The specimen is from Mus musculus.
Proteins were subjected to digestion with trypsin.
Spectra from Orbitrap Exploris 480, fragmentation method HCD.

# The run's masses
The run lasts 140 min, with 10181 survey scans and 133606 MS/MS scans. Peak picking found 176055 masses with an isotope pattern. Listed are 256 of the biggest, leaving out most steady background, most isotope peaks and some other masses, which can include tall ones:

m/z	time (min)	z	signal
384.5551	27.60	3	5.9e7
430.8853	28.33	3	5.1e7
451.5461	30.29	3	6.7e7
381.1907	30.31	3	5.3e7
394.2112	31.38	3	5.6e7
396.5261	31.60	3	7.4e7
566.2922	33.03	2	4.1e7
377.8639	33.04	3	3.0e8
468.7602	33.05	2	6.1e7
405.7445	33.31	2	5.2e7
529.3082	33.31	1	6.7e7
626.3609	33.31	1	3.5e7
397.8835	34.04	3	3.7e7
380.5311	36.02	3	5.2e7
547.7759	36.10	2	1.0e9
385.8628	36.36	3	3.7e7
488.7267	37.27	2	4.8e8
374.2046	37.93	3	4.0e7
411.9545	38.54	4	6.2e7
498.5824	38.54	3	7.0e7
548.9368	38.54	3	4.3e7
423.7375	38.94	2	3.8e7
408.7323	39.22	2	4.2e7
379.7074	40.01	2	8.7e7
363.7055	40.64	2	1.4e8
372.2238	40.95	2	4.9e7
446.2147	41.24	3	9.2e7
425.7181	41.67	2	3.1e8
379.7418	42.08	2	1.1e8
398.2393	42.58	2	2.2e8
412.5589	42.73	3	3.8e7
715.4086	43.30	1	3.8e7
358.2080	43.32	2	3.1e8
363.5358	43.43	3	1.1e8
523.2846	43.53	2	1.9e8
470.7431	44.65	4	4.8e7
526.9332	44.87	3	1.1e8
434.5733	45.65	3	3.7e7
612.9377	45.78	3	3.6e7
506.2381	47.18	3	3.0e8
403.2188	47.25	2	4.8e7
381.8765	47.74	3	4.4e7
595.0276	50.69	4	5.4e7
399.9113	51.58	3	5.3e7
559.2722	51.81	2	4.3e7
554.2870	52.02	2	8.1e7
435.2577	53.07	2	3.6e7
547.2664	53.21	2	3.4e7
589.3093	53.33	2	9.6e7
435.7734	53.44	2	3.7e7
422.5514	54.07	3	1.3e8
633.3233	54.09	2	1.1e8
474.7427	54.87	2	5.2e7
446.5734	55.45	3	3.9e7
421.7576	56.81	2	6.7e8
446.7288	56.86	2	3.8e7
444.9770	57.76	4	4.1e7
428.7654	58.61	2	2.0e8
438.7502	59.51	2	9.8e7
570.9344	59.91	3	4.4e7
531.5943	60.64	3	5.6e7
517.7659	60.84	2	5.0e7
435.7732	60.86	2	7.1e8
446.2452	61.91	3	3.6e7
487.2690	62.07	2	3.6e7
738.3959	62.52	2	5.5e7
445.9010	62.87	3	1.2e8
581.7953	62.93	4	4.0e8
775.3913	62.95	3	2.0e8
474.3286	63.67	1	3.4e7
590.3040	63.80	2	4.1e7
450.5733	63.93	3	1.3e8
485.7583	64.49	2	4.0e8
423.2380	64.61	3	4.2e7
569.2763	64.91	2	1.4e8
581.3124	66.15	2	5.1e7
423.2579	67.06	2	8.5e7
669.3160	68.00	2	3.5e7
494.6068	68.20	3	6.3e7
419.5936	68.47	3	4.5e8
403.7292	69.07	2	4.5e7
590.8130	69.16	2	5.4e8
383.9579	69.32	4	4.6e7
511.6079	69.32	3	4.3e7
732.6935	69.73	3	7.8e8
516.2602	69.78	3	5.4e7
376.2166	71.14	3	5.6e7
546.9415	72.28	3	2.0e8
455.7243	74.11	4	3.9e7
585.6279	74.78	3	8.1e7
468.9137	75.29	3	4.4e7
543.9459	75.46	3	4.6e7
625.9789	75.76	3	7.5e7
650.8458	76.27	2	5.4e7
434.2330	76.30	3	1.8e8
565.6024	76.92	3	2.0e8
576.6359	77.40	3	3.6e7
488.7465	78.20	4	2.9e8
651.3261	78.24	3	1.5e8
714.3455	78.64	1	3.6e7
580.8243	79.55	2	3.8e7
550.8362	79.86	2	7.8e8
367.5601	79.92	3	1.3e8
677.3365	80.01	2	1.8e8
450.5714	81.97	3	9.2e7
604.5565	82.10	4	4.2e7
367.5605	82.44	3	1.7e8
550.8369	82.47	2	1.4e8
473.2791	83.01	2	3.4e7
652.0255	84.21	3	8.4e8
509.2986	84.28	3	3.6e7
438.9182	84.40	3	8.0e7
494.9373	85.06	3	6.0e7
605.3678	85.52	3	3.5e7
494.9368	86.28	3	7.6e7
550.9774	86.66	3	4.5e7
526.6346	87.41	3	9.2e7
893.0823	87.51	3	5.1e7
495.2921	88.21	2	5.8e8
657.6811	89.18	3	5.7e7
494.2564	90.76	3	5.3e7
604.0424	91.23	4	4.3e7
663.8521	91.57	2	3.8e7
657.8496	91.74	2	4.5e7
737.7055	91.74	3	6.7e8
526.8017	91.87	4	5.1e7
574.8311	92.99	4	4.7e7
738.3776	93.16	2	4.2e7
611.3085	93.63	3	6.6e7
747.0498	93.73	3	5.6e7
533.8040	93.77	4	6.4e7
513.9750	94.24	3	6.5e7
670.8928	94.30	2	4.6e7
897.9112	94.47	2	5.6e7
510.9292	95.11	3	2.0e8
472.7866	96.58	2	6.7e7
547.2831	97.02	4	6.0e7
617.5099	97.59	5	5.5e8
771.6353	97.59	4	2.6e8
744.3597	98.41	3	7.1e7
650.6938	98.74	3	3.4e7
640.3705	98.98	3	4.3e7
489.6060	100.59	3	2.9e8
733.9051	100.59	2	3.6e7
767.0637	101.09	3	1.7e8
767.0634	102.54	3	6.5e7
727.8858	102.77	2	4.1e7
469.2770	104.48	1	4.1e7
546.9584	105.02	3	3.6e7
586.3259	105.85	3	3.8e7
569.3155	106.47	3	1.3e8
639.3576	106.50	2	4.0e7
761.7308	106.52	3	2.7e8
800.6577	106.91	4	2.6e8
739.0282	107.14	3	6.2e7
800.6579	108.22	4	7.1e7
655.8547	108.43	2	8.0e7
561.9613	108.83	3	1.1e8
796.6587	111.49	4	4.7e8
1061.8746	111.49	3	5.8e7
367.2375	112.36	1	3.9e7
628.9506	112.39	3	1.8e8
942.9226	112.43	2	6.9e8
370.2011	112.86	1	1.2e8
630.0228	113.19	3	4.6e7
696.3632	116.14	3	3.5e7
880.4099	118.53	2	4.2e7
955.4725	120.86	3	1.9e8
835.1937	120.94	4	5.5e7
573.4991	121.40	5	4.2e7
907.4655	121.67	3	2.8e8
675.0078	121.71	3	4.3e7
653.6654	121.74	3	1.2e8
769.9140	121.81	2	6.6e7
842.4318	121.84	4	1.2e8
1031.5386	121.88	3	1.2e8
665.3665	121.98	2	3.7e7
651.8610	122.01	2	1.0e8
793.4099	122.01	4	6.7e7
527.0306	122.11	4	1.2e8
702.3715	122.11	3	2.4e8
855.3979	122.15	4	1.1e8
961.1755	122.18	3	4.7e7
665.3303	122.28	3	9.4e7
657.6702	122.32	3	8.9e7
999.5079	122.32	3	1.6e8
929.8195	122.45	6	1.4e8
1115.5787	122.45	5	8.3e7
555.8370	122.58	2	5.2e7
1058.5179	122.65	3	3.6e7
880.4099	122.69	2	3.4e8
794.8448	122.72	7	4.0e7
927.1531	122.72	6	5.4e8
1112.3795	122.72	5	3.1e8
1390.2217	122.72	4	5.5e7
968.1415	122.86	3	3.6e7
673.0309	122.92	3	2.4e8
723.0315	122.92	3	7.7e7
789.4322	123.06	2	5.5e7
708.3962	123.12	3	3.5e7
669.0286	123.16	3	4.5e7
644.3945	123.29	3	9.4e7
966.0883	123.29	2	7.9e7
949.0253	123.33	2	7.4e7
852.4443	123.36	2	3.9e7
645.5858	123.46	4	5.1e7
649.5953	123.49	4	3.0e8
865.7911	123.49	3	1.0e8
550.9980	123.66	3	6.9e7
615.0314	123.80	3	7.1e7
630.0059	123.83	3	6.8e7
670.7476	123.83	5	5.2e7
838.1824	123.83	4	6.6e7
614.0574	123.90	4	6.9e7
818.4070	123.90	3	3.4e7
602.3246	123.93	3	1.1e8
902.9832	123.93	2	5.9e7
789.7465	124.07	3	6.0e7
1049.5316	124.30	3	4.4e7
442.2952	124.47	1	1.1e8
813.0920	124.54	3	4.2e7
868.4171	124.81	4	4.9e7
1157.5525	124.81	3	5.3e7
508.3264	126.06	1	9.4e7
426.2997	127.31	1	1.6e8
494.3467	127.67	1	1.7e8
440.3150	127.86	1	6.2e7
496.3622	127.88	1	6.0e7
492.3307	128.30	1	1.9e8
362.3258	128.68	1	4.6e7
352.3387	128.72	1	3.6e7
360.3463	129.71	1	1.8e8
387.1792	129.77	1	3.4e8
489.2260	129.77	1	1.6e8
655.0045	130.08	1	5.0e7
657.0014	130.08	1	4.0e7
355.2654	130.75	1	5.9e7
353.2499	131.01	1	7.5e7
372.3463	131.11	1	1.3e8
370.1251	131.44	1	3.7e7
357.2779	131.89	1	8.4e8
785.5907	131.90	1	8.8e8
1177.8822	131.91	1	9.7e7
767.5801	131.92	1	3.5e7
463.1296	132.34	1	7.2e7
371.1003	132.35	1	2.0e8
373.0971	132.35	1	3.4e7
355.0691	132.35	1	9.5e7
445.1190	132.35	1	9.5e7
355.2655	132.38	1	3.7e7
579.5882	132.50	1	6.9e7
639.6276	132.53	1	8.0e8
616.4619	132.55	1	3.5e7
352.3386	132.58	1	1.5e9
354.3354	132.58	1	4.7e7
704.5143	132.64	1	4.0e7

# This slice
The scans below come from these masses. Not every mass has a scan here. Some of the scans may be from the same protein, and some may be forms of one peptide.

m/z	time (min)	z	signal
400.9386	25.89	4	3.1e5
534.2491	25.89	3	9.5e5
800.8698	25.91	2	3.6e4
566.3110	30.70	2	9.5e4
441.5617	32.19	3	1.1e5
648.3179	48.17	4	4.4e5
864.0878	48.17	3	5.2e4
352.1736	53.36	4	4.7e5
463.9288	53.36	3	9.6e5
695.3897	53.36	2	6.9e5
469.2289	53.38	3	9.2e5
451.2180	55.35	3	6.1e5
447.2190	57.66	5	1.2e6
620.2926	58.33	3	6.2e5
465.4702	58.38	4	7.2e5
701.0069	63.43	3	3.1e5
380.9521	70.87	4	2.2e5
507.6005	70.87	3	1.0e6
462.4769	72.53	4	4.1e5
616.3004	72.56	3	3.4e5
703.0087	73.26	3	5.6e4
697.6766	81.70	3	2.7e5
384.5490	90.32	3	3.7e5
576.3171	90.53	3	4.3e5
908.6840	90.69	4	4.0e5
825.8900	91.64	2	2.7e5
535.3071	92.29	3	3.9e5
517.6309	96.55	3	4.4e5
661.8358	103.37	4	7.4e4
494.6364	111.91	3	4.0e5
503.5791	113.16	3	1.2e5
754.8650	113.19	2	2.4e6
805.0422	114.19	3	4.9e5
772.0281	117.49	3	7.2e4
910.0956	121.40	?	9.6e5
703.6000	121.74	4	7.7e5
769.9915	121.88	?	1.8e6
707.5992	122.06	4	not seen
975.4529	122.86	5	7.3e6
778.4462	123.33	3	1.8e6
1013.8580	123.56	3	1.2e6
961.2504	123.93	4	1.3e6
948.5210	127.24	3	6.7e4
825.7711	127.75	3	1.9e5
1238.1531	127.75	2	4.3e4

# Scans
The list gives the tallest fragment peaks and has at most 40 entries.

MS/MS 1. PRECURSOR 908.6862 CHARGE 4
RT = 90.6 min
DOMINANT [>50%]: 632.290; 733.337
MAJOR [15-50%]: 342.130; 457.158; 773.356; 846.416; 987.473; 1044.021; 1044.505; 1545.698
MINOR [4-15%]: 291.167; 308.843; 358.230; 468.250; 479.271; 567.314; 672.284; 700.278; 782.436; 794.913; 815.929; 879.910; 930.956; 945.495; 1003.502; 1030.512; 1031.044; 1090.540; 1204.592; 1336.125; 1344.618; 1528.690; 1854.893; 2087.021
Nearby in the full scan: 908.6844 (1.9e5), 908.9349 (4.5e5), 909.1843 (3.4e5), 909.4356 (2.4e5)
Match: SKPSSPVVSEKEFNLDDNIPEDDSGVLTPEDSGK
Est. probability: 90%
Next best: -
From: SAM and SH3 domain-containing protein 3 (Sash3, Q8K352)
What each peak is: 291.167 -> y3, 632.290 -> y6, 733.337 -> y7, 846.416 -> y8, 945.495 -> y9, 1204.592 -> y12, 1545.698 -> y15, 773.356 -> y15(2+), 782.436 -> b8, 468.250 -> b13(3+), 987.473 -> b18(2+), 2087.021 -> b19, 1044.021 -> b19(2+), 1528.690 -> y15-NH3, 342.130 -> int. PED, 457.158 -> int. PEDD, 567.314 -> int. PSSPVV

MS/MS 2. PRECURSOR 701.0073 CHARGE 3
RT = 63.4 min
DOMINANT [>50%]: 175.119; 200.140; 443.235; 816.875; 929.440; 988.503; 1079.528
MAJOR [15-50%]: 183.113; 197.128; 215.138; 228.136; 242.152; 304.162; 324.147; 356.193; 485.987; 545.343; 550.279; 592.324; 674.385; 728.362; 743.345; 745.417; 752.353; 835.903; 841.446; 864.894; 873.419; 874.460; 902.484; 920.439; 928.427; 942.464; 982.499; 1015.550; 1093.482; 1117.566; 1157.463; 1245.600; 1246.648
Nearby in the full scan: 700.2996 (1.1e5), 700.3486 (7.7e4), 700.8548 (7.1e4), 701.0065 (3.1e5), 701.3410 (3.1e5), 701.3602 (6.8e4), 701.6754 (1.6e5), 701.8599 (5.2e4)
Match: NLQLEEEEQNEAELKER
Est. probability: 99%
Next best: -
From: NEDD8 ultimate buster 1 (Nub1, P54729)
What each peak is: 175.119 -> y1, 304.162 -> y2, 545.343 -> y4, 674.385 -> y5, 745.417 -> y6, 874.460 -> y7, 988.503 -> y8, 1245.600 -> y10, 752.353 -> y12(2+), 816.875 -> y13(2+), 873.419 -> y14(2+), 228.136 -> b2, 356.193 -> b3, 550.279 -> y9-NH3(2+), 743.345 -> y12-H2O(2+), 864.894 -> y14-NH3(2+), 928.427 -> y15-H2O(2+), 200.140 -> a2, 242.152 -> int. LQ

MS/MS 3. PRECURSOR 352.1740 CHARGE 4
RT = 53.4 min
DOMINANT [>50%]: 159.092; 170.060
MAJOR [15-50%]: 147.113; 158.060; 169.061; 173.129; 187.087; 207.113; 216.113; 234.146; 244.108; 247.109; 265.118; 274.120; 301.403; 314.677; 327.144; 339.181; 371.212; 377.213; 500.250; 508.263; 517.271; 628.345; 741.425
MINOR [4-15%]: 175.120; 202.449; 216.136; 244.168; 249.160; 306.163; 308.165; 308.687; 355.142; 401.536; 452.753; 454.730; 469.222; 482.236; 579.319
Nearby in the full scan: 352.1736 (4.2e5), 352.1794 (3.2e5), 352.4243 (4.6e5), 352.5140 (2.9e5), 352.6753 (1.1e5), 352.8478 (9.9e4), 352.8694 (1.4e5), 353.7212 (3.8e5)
Match: EGWEYLKEHSK
Est. probability: 99%
Next best: -
From: MICOS complex subunit MIC13 (Micos13, Q8R404)
What each peak is: 147.113 -> y1, 234.146 -> y2, 500.250 -> y4, 628.345 -> y5, 314.677 -> y5(2+), 741.425 -> y6, 371.212 -> y6(2+), 452.753 -> y7(2+), 517.271 -> y8(2+), 216.136 -> y2-H2O, 482.236 -> y4-H2O, 306.163 -> y5-NH3(2+), 508.263 -> y8-H2O(2+), 169.061 -> b2-H2O, 355.142 -> b3-H2O, 216.113 -> int. GW-CO, 244.108 -> int. GW, 159.092 -> imm. W

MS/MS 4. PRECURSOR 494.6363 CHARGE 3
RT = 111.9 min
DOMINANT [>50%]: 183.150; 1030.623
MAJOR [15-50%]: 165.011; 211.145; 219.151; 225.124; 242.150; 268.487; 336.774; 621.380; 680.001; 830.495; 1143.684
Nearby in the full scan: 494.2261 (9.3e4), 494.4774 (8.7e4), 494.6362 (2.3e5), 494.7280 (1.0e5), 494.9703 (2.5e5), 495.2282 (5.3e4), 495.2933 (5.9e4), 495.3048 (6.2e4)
Match: IQPLSLEELLAKK
Est. probability: 90%
Next best: -
From: Probable ATP-dependent RNA helicase DDX23 (Ddx23, D3Z0M9)
What each peak is: 830.495 -> y7, 1030.623 -> y9, 1143.684 -> y10, 242.150 -> b2, 225.124 -> b2-NH3, 183.150 -> int. PL-CO, 211.145 -> int. PL

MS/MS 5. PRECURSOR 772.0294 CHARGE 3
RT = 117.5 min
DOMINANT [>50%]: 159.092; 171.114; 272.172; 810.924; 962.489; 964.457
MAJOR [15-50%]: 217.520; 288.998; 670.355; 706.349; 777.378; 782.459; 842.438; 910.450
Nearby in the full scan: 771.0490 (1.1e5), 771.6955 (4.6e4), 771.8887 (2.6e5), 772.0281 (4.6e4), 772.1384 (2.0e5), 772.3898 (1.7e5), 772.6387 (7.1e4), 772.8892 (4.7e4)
Match: DRGWVM(+15.99)GIHTTSDQGNRDPR
Est. probability: 60%
Next best: -
From: Pappalysin-1 (Pappa, Q8R4K8), if the peptide is right
What each peak is: 272.172 -> y2, 842.438 -> y7, 777.378 -> y14(2+), 964.457 -> b17(2+), 171.114 -> int. GI, 159.092 -> imm. W

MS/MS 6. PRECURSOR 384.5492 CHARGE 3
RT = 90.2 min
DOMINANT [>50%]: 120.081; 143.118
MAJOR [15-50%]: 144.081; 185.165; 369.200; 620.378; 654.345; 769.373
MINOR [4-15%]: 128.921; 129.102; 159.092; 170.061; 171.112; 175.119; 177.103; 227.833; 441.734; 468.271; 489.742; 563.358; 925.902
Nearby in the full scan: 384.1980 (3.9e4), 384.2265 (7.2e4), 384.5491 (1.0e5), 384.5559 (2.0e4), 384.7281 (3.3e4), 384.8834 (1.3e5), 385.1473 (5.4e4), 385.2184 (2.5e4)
Match: GLVLDWVHGR
Est. probability: 99%
Next best: -
From: WD repeat-containing protein 81 (Wdr81, Q5ND34)
What each peak is: 175.119 -> y1, 369.200 -> y3, 468.271 -> y4, 654.345 -> y5, 769.373 -> y6, 441.734 -> y7(2+), 171.112 -> b2, 143.118 -> a2, 159.092 -> imm. W

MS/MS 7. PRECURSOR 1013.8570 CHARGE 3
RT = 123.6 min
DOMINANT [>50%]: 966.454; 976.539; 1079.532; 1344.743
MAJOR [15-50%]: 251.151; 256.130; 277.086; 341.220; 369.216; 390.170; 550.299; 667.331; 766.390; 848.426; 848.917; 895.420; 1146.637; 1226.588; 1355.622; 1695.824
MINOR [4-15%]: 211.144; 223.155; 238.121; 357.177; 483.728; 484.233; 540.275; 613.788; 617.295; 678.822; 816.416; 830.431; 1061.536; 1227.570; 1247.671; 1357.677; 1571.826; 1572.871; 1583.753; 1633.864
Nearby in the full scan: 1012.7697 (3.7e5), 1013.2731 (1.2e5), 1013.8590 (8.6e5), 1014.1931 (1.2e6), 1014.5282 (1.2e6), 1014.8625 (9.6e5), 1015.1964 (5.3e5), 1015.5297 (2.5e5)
Match: HLEGLSEEAIM(+15.99)ELNLPTGIPIVYELDK
Est. probability: 99%
Next best: -
From: Phosphoglycerate mutase 1 (Pgam1, Q9DBJ1)
What each peak is: 667.331 -> y5, 766.390 -> y6, 976.539 -> y8, 1146.637 -> y10, 1247.671 -> y11, 1344.743 -> y12, 251.151 -> b2, 550.299 -> b5, 895.420 -> b8, 966.454 -> b9, 483.728 -> b9(2+), 1079.532 -> b10, 540.275 -> b10(2+), 1226.588 -> b11, 613.788 -> b11(2+), 1355.622 -> b12, 1695.824 -> b15, 848.426 -> b15(2+), 1061.536 -> b10-H2O, 223.155 -> a2, 211.144 -> int. LP, 238.121 -> int. PTG-H2O, 256.130 -> int. PTG, 277.086 -> int. M(+15.99)E, 341.220 -> int. LNL, 357.177 -> int. ELN, 369.216 -> int. LPTG, 390.170 -> int. IM(+15.99)E

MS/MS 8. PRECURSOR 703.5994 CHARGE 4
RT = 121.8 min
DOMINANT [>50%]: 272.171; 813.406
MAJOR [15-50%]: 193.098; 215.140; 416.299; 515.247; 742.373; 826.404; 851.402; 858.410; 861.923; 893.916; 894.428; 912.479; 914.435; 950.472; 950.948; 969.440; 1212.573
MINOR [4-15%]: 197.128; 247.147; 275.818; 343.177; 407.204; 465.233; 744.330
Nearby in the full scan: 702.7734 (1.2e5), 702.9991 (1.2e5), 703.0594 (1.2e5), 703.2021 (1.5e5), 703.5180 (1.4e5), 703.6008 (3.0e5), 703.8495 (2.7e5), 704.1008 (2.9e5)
Match: HMVFLGGAVLADIM(+15.99)KDKDNFWMTR
Est. probability: 80%
Next best: HMVFLGGAVLADIMKDKDNFWM(+15.99)TR 10%
From: Actin-related protein 2 (Actr2, P61161)
What each peak is for the first candidate: 407.204 -> y3, 969.440 -> y7, 744.330 -> y11(2+), 858.410 -> y13(2+), 893.916 -> y14(2+), 950.472 -> y15(2+), 515.247 -> b4, 343.177 -> b6(2+), 742.373 -> b7, 813.406 -> b8, 912.479 -> b9, 826.404 -> y13-CH4SO(2+), 861.923 -> y14-CH4SO(2+), 247.147 -> int. VF

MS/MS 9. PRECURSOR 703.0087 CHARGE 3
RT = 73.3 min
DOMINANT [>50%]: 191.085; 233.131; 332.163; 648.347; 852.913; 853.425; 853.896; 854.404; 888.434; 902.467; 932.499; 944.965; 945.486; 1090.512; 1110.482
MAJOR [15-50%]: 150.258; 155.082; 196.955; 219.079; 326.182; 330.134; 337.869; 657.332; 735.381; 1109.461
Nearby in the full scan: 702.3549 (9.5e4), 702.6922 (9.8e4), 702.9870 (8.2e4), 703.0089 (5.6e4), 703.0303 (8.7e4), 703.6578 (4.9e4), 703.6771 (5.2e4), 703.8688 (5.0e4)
Match: M(+15.99)ALAFTEQEEREPPSLSR
Est. probability: 60%
Next best: -
From: SAM and SH3 domain-containing protein 3 (Sash3, Q8K352), if the peptide is right
What each peak is: 852.913 -> y14(2+), 888.434 -> y15(2+), 944.965 -> y16(2+), 219.079 -> b2, 332.163 -> b3, 155.082 -> b2-CH4SO, 191.085 -> a2

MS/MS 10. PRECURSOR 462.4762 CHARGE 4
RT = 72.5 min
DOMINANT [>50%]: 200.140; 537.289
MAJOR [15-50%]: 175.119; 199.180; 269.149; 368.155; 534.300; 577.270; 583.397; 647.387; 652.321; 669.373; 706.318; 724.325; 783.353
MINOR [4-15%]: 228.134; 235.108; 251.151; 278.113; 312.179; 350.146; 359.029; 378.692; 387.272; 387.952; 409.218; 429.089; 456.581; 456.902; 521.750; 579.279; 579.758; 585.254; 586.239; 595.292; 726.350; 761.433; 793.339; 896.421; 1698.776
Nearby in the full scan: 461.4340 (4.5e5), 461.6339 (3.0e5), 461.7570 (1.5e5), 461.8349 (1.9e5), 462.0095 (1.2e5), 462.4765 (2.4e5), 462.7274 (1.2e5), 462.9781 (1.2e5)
Match: ETHLNELNIMDPQHR
Est. probability: 99%
Next best: -
From: SAM and SH3 domain-containing protein 3 (Sash3, Q8K352)
What each peak is: 175.119 -> y1, 312.179 -> y2, 537.289 -> y4, 269.149 -> y4(2+), 652.321 -> y5, 783.353 -> y6, 368.155 -> b3, 595.292 -> b5, 724.325 -> b6, 350.146 -> b3-H2O, 577.270 -> b5-H2O, 706.318 -> b6-H2O, 200.140 -> int. LN-CO, 228.134 -> int. LN, 251.151 -> int. HL

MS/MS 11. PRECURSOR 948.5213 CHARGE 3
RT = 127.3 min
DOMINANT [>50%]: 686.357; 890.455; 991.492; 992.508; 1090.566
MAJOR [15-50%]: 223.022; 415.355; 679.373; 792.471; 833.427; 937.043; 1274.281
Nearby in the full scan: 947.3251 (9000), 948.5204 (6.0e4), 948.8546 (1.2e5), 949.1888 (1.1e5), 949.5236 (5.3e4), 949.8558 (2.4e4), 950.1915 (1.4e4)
Match: ISHEVLLPVLGFLTSFVTGFPSGAQAR
Est. probability: 90%
Next best: -
From: WD repeat-containing protein 81 (Wdr81, Q5ND34)
What each peak is: 686.357 -> y7, 833.427 -> y8, 890.455 -> y9, 991.492 -> y10, 1090.566 -> y11, 679.373 -> b6, 792.471 -> b7

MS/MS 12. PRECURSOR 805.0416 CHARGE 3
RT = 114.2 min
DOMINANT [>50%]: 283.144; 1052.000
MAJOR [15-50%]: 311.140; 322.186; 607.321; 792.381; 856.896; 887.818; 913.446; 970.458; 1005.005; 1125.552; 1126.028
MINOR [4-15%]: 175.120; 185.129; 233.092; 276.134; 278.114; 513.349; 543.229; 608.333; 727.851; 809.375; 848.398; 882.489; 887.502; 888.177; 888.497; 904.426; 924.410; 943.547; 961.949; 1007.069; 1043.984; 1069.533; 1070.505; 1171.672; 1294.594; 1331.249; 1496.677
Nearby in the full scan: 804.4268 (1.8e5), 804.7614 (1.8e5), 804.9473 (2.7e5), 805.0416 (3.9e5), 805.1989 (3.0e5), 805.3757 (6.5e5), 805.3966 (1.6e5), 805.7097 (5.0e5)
Match: YFYNLEENLRFDSDVGEFR
Est. probability: 99%
Next best: -
From: a variant or close relative of H-2 class II histocompatibility antigen, E-B beta chain (H2-Eb1, P04230)
What each peak is: 175.120 -> y1, 322.186 -> y2, 607.321 -> y5, 809.375 -> y7, 924.410 -> y8, 727.851 -> y12(2+), 792.381 -> y13(2+), 856.896 -> y14(2+), 913.446 -> y15(2+), 970.458 -> y16(2+), 1052.000 -> y17(2+), 311.140 -> b2, 848.398 -> y14-NH3(2+), 904.426 -> y15-H2O(2+), 961.949 -> y16-NH3(2+), 283.144 -> a2, 278.114 -> int. YN

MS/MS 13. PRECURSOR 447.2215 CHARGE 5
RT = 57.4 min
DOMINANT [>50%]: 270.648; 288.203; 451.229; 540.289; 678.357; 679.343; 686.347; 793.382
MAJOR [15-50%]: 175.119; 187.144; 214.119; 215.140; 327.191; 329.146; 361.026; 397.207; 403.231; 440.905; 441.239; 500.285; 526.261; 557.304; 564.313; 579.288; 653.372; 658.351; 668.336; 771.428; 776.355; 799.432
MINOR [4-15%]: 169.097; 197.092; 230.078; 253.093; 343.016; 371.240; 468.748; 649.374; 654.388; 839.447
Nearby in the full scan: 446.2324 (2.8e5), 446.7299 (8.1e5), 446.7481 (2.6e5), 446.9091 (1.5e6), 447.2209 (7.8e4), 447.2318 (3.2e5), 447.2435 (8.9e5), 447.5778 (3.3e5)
Match: not identified

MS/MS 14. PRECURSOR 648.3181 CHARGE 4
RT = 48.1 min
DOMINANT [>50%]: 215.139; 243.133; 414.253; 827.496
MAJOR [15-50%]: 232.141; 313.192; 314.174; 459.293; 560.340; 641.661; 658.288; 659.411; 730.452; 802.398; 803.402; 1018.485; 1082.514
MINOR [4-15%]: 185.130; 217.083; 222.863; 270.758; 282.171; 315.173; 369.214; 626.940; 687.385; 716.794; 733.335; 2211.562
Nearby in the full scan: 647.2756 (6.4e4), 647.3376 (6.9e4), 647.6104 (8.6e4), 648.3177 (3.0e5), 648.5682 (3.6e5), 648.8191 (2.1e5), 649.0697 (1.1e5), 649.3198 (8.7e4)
Match: LEAIEDDSGRETDSSSAPAVTPSKK
Est. probability: 90%
Next best: -
From: Ubiquitin carboxyl-terminal hydrolase 14 (Usp14, Q9JMA1)
What each peak is: 459.293 -> y4, 560.340 -> y5, 659.411 -> y6, 730.452 -> y7, 827.496 -> y8, 414.253 -> y8(2+), 1082.514 -> y21(2+), 243.133 -> b2, 314.174 -> b3, 215.139 -> a2, 185.130 -> int. AI, 217.083 -> int. TD, 369.214 -> int. PAVT

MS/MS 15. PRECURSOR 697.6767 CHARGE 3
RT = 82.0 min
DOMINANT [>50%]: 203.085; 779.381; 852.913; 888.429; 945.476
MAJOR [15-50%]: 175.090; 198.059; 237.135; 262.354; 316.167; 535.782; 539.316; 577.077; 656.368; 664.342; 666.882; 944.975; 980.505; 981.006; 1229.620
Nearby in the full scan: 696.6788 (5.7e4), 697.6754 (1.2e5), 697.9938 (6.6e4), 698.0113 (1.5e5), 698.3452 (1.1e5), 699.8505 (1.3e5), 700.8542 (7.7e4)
Match: MALAFTEQEEREPPSLSR
Est. probability: 90%
Next best: -
From: SAM and SH3 domain-containing protein 3 (Sash3, Q8K352)
What each peak is: 656.368 -> y6, 535.782 -> y9(2+), 664.342 -> y11(2+), 779.381 -> y13(2+), 852.913 -> y14(2+), 888.429 -> y15(2+), 944.975 -> y16(2+), 980.505 -> y17(2+), 203.085 -> b2, 316.167 -> b3, 175.090 -> a2, 945.476 -> y16(2+) iso1, 981.006 -> y17(2+) iso1

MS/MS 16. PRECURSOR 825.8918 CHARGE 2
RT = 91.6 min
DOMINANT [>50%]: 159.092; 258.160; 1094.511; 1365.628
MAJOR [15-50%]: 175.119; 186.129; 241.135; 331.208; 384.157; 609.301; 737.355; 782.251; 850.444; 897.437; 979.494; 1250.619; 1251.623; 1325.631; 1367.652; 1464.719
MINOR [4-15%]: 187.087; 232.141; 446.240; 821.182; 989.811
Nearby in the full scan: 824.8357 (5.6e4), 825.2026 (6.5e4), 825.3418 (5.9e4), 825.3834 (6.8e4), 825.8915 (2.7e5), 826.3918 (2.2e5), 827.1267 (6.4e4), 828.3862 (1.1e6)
Match: WVDGVDEIQYDVGR
Est. probability: 99%
Next best: -
From: Syntaxin-16 (Stx16, Q8BVI5)
What each peak is: 175.119 -> y1, 232.141 -> y2, 331.208 -> y3, 446.240 -> y4, 609.301 -> y5, 737.355 -> y6, 850.444 -> y7, 979.494 -> y8, 1094.511 -> y9, 1250.619 -> y11, 1365.628 -> y12, 1464.719 -> y13, 258.160 -> a2, 159.092 -> imm. W, 1251.623 -> y11 iso1

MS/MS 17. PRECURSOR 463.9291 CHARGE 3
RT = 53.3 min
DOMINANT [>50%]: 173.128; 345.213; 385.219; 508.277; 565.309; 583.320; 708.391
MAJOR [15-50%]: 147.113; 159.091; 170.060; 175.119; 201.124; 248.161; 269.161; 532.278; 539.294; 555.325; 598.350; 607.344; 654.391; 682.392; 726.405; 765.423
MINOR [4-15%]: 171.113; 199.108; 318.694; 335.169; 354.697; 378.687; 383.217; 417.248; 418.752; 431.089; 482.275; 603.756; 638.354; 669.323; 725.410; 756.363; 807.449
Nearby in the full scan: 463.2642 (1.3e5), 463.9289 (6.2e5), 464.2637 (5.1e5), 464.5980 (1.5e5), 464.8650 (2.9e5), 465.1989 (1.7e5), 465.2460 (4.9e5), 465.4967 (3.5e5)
Match: RVEPTVTVYPTK
Est. probability: 99%
Next best: -
From: H-2 class II histocompatibility antigen, E-B beta chain (H2-Eb1, P04230) (or a close relative)
What each peak is: 147.113 -> y1, 248.161 -> y2, 345.213 -> y3, 508.277 -> y4, 607.344 -> y5, 708.391 -> y6, 354.697 -> y6(2+), 807.449 -> y7, 385.219 -> b3, 482.275 -> b4, 583.320 -> b5, 682.392 -> b6, 565.309 -> b5-H2O, 765.423 -> b7-H2O, 383.217 -> b7-H2O(2+), 555.325 -> a5, 654.391 -> a6, 171.113 -> int. PT-CO, 173.128 -> int. TV-CO, 199.108 -> int. PT, 201.124 -> int. TV

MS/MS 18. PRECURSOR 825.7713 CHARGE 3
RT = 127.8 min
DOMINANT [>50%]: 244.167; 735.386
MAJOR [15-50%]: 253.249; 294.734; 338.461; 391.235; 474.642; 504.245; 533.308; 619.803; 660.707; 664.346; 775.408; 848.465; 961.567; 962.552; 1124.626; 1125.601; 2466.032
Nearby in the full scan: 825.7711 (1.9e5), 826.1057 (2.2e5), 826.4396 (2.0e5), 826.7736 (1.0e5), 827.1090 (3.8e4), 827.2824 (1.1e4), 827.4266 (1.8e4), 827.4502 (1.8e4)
Match: ATM(+15.99)ALTLGGTAYAIYLLAMAAFPK
Est. probability: 90%
Next best: -
From: Cytochrome c oxidase subunit 7A2, mitochondrial (Cox7a2, P48771)
What each peak is: 244.167 -> y2, 391.235 -> y3, 533.308 -> y5, 664.346 -> y6, 735.386 -> y7, 848.465 -> y8, 961.567 -> y9, 1124.626 -> y10, 504.245 -> b5, 775.408 -> b8

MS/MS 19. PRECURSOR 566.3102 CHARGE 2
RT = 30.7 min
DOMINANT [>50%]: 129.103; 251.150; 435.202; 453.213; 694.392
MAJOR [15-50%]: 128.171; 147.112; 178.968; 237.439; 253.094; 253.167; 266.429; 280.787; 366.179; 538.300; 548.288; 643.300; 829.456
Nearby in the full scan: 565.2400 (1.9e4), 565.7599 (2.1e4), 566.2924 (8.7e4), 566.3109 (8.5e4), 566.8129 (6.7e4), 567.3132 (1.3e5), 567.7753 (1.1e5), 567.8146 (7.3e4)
Match: not identified

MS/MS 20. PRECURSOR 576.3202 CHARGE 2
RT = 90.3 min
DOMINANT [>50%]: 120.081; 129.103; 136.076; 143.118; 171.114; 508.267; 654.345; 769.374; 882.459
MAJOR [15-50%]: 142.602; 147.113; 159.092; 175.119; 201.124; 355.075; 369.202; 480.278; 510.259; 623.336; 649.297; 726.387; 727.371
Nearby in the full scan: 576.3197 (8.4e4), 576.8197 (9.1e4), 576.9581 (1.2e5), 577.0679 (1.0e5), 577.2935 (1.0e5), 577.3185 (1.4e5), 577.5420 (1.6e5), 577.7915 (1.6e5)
The same neutral mass as scan 6, at another charge and at about the same time. The peaks in common include that scan's b2, y1, y3, y5 and y6.
Match: GLVLDWVHGR
Est. probability: 99%
Next best: -
From: WD repeat-containing protein 81 (Wdr81, Q5ND34)
What each peak is: 175.119 -> y1, 369.202 -> y3, 654.345 -> y5, 769.374 -> y6, 882.459 -> y7, 171.114 -> b2, 480.278 -> b5-H2O, 143.118 -> a2, 159.092 -> imm. W

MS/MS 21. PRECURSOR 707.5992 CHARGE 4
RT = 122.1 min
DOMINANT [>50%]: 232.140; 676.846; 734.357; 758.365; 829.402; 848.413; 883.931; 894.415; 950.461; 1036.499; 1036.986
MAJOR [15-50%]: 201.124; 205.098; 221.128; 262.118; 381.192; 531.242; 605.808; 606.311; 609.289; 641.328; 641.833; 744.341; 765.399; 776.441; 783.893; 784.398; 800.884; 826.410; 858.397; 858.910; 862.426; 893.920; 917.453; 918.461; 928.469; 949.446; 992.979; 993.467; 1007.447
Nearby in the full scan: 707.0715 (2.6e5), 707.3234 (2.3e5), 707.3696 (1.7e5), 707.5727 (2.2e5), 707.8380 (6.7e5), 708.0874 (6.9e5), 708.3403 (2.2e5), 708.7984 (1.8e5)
Match: HM(+15.99)VFLGGAVLADIMKDKDNFWM(+15.99)TR
Est. probability: 85%
Next best: HM(+15.99)VFLGGAVLADIM(+15.99)KDKDNFWMTR 5%
From: Actin-related protein 2 (Actr2, P61161)
What each peak is for the first candidate: 744.341 -> y11(2+), 800.884 -> y12(2+), 858.397 -> y13(2+), 893.920 -> y14(2+), 950.461 -> y15(2+), 531.242 -> b4, 758.365 -> b7, 829.402 -> b8, 928.469 -> b9, 918.461 -> y15-CH4SO(2+), 765.399 -> b8-CH4SO, 894.415 -> y14(2+) iso1

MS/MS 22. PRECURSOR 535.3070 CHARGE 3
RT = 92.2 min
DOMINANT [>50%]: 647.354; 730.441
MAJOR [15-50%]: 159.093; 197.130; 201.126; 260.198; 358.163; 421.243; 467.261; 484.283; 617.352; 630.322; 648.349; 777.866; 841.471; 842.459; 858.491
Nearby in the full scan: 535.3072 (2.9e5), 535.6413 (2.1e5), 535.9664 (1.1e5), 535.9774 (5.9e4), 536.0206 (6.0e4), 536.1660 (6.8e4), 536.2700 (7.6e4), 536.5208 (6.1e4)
Match: KQLNYVQLEIDIK
Est. probability: 99%
Next best: -
From: Twinfilin-1 (Twf1, Q91YR1)
What each peak is: 260.198 -> y2, 617.352 -> y5, 730.441 -> y6, 858.491 -> y7, 484.283 -> b4, 647.354 -> b5, 841.471 -> y7-NH3, 421.243 -> y7-NH3(2+), 467.261 -> b4-NH3, 630.322 -> b5-NH3, 358.163 -> int. EID

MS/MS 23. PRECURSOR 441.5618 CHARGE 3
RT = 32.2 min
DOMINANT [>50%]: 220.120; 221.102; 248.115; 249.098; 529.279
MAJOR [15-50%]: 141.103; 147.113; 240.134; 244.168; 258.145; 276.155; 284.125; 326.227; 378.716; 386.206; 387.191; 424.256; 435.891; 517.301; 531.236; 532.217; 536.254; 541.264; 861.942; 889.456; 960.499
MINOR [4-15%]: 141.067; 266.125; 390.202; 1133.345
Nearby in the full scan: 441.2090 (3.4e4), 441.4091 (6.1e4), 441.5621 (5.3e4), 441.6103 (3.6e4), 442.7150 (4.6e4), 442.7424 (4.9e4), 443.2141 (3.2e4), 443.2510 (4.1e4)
Match: QHPADEKLQEK
Est. probability: 99%
Next best: -
From: CYFIP-related Rac1 interactor B (Cyrib, Q921M7)
What each peak is: 147.113 -> y1, 276.155 -> y2, 517.301 -> y4, 889.456 -> y7, 960.499 -> y8, 529.279 -> y9(2+), 266.125 -> b2, 258.145 -> y2-H2O, 386.206 -> y3-H2O, 387.191 -> y3-NH3, 378.716 -> y6-H2O(2+), 248.115 -> b2-H2O, 249.098 -> b2-NH3, 531.236 -> b5-H2O, 532.217 -> b5-NH3, 435.891 -> precursor-NH3(3+), 284.125 -> int. PAD, 541.264 -> int. PADEK

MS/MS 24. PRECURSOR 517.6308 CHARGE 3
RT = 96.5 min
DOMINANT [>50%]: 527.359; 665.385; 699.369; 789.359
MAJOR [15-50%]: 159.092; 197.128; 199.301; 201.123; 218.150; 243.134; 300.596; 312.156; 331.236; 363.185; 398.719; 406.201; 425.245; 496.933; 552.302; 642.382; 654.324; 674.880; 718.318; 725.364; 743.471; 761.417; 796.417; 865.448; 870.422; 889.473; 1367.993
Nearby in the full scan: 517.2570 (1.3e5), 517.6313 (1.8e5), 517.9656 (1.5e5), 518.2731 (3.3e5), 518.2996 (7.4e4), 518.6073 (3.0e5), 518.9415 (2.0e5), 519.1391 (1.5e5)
Match: LDLKDNPLDPVLAK
Est. probability: 90%
Next best: -
From: Leucine-rich repeat-containing protein 59 (Lrrc59, Q922Q8)
What each peak is: 218.150 -> y2, 331.236 -> y3, 527.359 -> y5, 642.382 -> y6, 699.369 -> b6, 796.417 -> b7, 398.719 -> b7(2+), 201.123 -> a2, 312.156 -> int. DPV

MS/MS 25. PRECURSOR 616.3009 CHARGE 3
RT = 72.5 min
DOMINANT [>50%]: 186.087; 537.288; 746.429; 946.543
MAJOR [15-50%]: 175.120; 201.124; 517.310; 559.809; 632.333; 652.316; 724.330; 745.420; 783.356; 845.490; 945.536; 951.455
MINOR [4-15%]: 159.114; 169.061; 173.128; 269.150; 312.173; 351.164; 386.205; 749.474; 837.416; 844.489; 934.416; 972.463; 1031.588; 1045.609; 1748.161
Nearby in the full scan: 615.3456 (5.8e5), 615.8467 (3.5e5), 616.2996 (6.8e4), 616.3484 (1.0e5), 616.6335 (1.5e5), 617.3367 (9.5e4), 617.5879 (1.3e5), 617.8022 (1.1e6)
The same neutral mass as scan 10, in a different charge state and at about the same time. Recurring here: that scan's b6, y1, y2, y4, y4(2+), y5 and y6.
Match: ETHLNELNIMDPQHR
Est. probability: 99%
Next best: -
From: SAM and SH3 domain-containing protein 3 (Sash3, Q8K352)
What each peak is: 175.120 -> y1, 312.173 -> y2, 537.288 -> y4, 269.150 -> y4(2+), 652.316 -> y5, 783.356 -> y6, 724.330 -> b6, 837.416 -> b7, 951.455 -> b8, 934.416 -> b8-NH3

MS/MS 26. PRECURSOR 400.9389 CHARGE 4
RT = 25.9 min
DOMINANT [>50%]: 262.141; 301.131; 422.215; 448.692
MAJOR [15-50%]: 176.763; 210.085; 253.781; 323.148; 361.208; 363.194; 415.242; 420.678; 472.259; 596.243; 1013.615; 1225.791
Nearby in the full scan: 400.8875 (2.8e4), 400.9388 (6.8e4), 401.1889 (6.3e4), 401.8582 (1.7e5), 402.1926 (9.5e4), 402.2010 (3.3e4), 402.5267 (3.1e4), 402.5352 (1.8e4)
Match: YHQSGHEGVSSAVDK
Est. probability: 90%
Next best: -
From: CD151 antigen (Cd151, O35566)
What each peak is: 262.141 -> y2, 361.208 -> y3, 301.131 -> b2, 448.692 -> b8(2+)

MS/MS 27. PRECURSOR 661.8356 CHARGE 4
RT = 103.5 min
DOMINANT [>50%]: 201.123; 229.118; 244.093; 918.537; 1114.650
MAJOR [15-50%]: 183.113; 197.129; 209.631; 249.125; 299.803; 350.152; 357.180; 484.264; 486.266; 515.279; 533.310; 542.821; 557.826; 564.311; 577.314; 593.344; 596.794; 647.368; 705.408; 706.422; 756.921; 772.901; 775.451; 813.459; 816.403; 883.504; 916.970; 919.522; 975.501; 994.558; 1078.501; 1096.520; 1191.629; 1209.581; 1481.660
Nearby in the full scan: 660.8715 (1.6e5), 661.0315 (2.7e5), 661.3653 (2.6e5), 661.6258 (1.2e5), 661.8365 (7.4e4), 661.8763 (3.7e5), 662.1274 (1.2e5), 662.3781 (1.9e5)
Match: not identified

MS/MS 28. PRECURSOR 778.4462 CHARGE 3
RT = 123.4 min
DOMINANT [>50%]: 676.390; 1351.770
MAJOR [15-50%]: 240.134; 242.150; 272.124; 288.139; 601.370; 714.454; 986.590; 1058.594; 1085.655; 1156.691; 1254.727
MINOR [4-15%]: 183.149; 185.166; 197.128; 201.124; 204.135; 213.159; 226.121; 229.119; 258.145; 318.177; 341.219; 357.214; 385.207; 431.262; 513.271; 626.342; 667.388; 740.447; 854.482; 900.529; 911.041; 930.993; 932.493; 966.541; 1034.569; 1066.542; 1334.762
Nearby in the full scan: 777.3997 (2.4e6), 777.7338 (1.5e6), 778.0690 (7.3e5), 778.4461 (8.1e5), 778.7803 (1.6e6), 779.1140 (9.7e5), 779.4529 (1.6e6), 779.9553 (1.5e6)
Match: GDVIQIVEKPPVGTWLGLLNGK
Est. probability: 99%
Next best: -
From: SAM and SH3 domain-containing protein 3 (Sash3, Q8K352)
What each peak is: 204.135 -> y2, 318.177 -> y3, 431.262 -> y4, 601.370 -> y6, 714.454 -> y7, 900.529 -> y8, 1058.594 -> y10, 1254.727 -> y12, 1351.770 -> y13, 676.390 -> y13(2+), 740.447 -> y14(2+), 854.482 -> y16(2+), 911.041 -> y17(2+), 272.124 -> b3, 385.207 -> b4, 513.271 -> b5, 626.342 -> b6, 1334.762 -> y13-NH3, 667.388 -> y13-H2O(2+), 966.541 -> y18-NH3(2+), 357.214 -> a4, 185.166 -> int. VI-CO, 197.128 -> int. PV, 201.124 -> int. VE-CO, 213.159 -> int. VI, 229.119 -> int. VE, 240.134 -> int. EK-H2O, 242.150 -> int. IQ, 258.145 -> int. EK, 341.219 -> int. VIQ

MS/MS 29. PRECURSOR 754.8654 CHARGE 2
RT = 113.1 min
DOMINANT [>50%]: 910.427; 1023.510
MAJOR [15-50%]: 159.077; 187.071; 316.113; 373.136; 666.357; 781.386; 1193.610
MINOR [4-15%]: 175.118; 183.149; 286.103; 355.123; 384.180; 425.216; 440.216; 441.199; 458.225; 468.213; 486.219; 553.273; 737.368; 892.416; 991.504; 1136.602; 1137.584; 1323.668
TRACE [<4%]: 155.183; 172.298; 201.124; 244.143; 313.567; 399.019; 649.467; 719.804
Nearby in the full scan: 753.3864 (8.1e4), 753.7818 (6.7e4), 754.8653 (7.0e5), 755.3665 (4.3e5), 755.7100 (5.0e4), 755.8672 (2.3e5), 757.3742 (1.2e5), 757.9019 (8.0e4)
Match: DAEGILEDLQSYR
Est. probability: 99%
Next best: -
From: CYFIP-related Rac1 interactor B (Cyrib, Q921M7)
What each peak is: 175.118 -> y1, 425.216 -> y3, 553.273 -> y4, 666.357 -> y5, 781.386 -> y6, 910.427 -> y7, 1023.510 -> y8, 1136.602 -> y9, 1193.610 -> y10, 187.071 -> b2, 316.113 -> b3, 373.136 -> b4, 486.219 -> b5, 892.416 -> y7-H2O, 355.123 -> b4-H2O, 468.213 -> b5-H2O, 159.077 -> a2, 458.225 -> a5

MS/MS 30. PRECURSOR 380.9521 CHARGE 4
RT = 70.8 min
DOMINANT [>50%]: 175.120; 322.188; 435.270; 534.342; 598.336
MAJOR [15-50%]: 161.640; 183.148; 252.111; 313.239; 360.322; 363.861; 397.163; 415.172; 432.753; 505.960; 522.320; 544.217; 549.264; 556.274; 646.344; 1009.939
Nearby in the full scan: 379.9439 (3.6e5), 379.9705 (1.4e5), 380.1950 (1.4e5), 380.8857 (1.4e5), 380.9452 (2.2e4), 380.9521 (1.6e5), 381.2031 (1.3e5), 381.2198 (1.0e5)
Match: HNYEISDKFLVR
Est. probability: 99%
Next best: -
From: H-2 class II histocompatibility antigen, E-B beta chain (H2-Eb1, P04230) (or a close relative)
What each peak is: 175.120 -> y1, 534.342 -> y4, 432.753 -> y7(2+), 252.111 -> b2, 415.172 -> b3, 544.217 -> b4, 397.163 -> b3-H2O

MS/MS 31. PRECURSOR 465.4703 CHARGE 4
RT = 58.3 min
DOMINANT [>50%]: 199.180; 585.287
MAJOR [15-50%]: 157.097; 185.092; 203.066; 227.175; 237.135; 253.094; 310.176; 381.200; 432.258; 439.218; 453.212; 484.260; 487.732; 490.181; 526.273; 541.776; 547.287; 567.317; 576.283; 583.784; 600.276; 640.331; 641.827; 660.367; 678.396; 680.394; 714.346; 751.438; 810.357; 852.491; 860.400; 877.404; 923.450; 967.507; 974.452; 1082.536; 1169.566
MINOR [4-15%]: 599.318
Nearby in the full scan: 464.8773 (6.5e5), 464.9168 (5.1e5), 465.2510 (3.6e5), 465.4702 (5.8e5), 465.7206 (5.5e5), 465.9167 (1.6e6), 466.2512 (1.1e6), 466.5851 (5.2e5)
Match: VHTDFTPSPYDHDSLK
Est. probability: 90%
Next best: -
From: SAM and SH3 domain-containing protein 3 (Sash3, Q8K352)
What each peak is: 599.318 -> y5, 714.346 -> y6, 877.404 -> y7, 974.452 -> y8, 487.732 -> y8(2+), 237.135 -> b2, 453.212 -> b4, 600.276 -> b5
Likely interfering peptide: ILSDDTALKEYK/3 at m/z 465.92, with 227.175 -> b2, 310.176 -> y2, 439.218 -> y3, 567.317 -> y4, 680.394 -> y5, 751.438 -> y6, 967.507 -> y8, 1082.536 -> y9, 1169.566 -> y10

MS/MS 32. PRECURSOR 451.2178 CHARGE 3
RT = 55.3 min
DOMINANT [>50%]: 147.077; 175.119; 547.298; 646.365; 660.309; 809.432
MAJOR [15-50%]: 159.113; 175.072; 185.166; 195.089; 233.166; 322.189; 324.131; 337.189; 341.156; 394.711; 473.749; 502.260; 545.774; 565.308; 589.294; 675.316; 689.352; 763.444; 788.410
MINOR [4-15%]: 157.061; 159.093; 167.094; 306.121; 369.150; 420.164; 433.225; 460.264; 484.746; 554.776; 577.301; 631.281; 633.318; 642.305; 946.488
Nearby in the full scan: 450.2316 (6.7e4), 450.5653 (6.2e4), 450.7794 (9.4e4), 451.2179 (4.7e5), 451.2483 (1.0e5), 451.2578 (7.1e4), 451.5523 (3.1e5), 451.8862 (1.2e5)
Match: SSSSGHYVSWVR
Est. probability: 99%
Next best: -
From: Ubiquitin carboxyl-terminal hydrolase 14 (Usp14, Q9JMA1)
What each peak is: 175.119 -> y1, 460.264 -> y3, 547.298 -> y4, 646.365 -> y5, 809.432 -> y6, 946.488 -> y7, 473.749 -> y7(2+), 502.260 -> y8(2+), 545.774 -> y9(2+), 589.294 -> y10(2+), 175.072 -> b2, 157.061 -> b2-H2O, 147.077 -> a2, 167.094 -> int. GH-CO, 195.089 -> int. GH, 369.150 -> int. SSGH, 159.093 -> imm. W

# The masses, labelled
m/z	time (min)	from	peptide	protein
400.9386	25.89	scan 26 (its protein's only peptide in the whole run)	YHQSGHEGVSSAVDK	Cd151 (rests on one peptide)
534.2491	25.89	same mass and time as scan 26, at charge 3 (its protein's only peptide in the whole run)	YHQSGHEGVSSAVDK	Cd151 (rests on one peptide)
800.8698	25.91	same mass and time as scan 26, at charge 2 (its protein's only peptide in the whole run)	YHQSGHEGVSSAVDK	Cd151 (rests on one peptide)
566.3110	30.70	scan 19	unknown	-
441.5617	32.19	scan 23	QHPADEKLQEK	Cyrib
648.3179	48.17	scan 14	LEAIEDDSGRETDSSSAPAVTPSKK	Usp14
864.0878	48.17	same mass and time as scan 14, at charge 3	LEAIEDDSGRETDSSSAPAVTPSKK	Usp14
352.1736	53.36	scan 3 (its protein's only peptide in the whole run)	EGWEYLKEHSK	Micos13 (rests on one peptide)
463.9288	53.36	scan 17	RVEPTVTVYPTK	H2-Eb1 (or a close relative)
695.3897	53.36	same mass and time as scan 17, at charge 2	RVEPTVTVYPTK	H2-Eb1 (or a close relative)
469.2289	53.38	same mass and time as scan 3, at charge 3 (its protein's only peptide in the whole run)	EGWEYLKEHSK	Micos13 (rests on one peptide)
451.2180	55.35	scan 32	SSSSGHYVSWVR	Usp14
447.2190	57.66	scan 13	unknown	-
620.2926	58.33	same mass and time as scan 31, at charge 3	VHTDFTPSPYDHDSLK	Sash3
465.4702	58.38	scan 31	VHTDFTPSPYDHDSLK	Sash3
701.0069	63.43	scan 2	NLQLEEEEQNEAELKER	Nub1
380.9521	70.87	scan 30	HNYEISDKFLVR	H2-Eb1 (or a close relative)
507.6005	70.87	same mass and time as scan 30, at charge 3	HNYEISDKFLVR	H2-Eb1 (or a close relative)
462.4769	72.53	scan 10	ETHLNELNIMDPQHR	Sash3
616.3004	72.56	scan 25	ETHLNELNIMDPQHR	Sash3
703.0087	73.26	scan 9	M(+15.99)ALAFTEQEEREPPSLSR (uncertain)	Sash3, if the peptide is right
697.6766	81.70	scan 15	MALAFTEQEEREPPSLSR	Sash3
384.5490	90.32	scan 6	GLVLDWVHGR	Wdr81
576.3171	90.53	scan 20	GLVLDWVHGR	Wdr81
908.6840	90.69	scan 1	SKPSSPVVSEKEFNLDDNIPEDDSGVLTPEDSGK	Sash3
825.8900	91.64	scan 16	WVDGVDEIQYDVGR	Stx16
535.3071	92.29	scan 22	KQLNYVQLEIDIK	Twf1
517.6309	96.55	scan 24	LDLKDNPLDPVLAK	Lrrc59
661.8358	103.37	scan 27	unknown	-
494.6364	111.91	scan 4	IQPLSLEELLAKK	Ddx23
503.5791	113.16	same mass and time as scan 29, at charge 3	DAEGILEDLQSYR	Cyrib
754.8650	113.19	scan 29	DAEGILEDLQSYR	Cyrib
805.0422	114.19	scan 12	YFYNLEENLRFDSDVGEFR	a variant or close relative of H2-Eb1
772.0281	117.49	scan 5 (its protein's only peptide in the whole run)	DRGWVM(+15.99)GIHTTSDQGNRDPR (uncertain)	Pappa, if the peptide is right (rests on one peptide)
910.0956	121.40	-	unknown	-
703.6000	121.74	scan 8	HMVFLGGAVLADIM(+15.99)KDKDNFWMTR (site uncertain)	Actr2
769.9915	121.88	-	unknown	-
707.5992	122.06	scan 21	HM(+15.99)VFLGGAVLADIMKDKDNFWM(+15.99)TR (site uncertain)	Actr2
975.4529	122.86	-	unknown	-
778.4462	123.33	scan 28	GDVIQIVEKPPVGTWLGLLNGK	Sash3
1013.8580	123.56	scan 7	HLEGLSEEAIM(+15.99)ELNLPTGIPIVYELDK	Pgam1
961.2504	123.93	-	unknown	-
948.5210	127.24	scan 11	ISHEVLLPVLGFLTSFVTGFPSGAQAR	Wdr81
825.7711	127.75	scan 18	ATM(+15.99)ALTLGGTAYAIYLLAMAAFPK	Cox7a2
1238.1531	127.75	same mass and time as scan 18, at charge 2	ATM(+15.99)ALTLGGTAYAIYLLAMAAFPK	Cox7a2

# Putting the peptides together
- Scans 1, 10, 15, 25, 28 and 31: 5 peptides of SAM and SH3 domain-containing protein 3 (Sash3, Q8K352). These scans cover residues 34-67, 126-143, 180-195, 199-220 and 289-303 of its 380 residues. Scan 9 may belong here too.
- Scans 6, 11 and 20: 2 peptides of WD repeat-containing protein 81 (Wdr81, Q5ND34). These scans cover residues 345-354 and 1361-1387 of its 1934 residues.
- Scans 12, 17 and 30: 3 peptides of H-2 class II histocompatibility antigen, E-B beta chain (H2-Eb1, P04230) or of its close relatives.
- Scans 14 and 32: 2 peptides of Ubiquitin carboxyl-terminal hydrolase 14 (Usp14, Q9JMA1). These scans cover residues 215-239 and 429-440 of its 493 residues.
- Scans 23 and 29: 2 peptides of CYFIP-related Rac1 interactor B (Cyrib, Q921M7). These scans cover residues 45-57 and 68-78 of its 324 residues.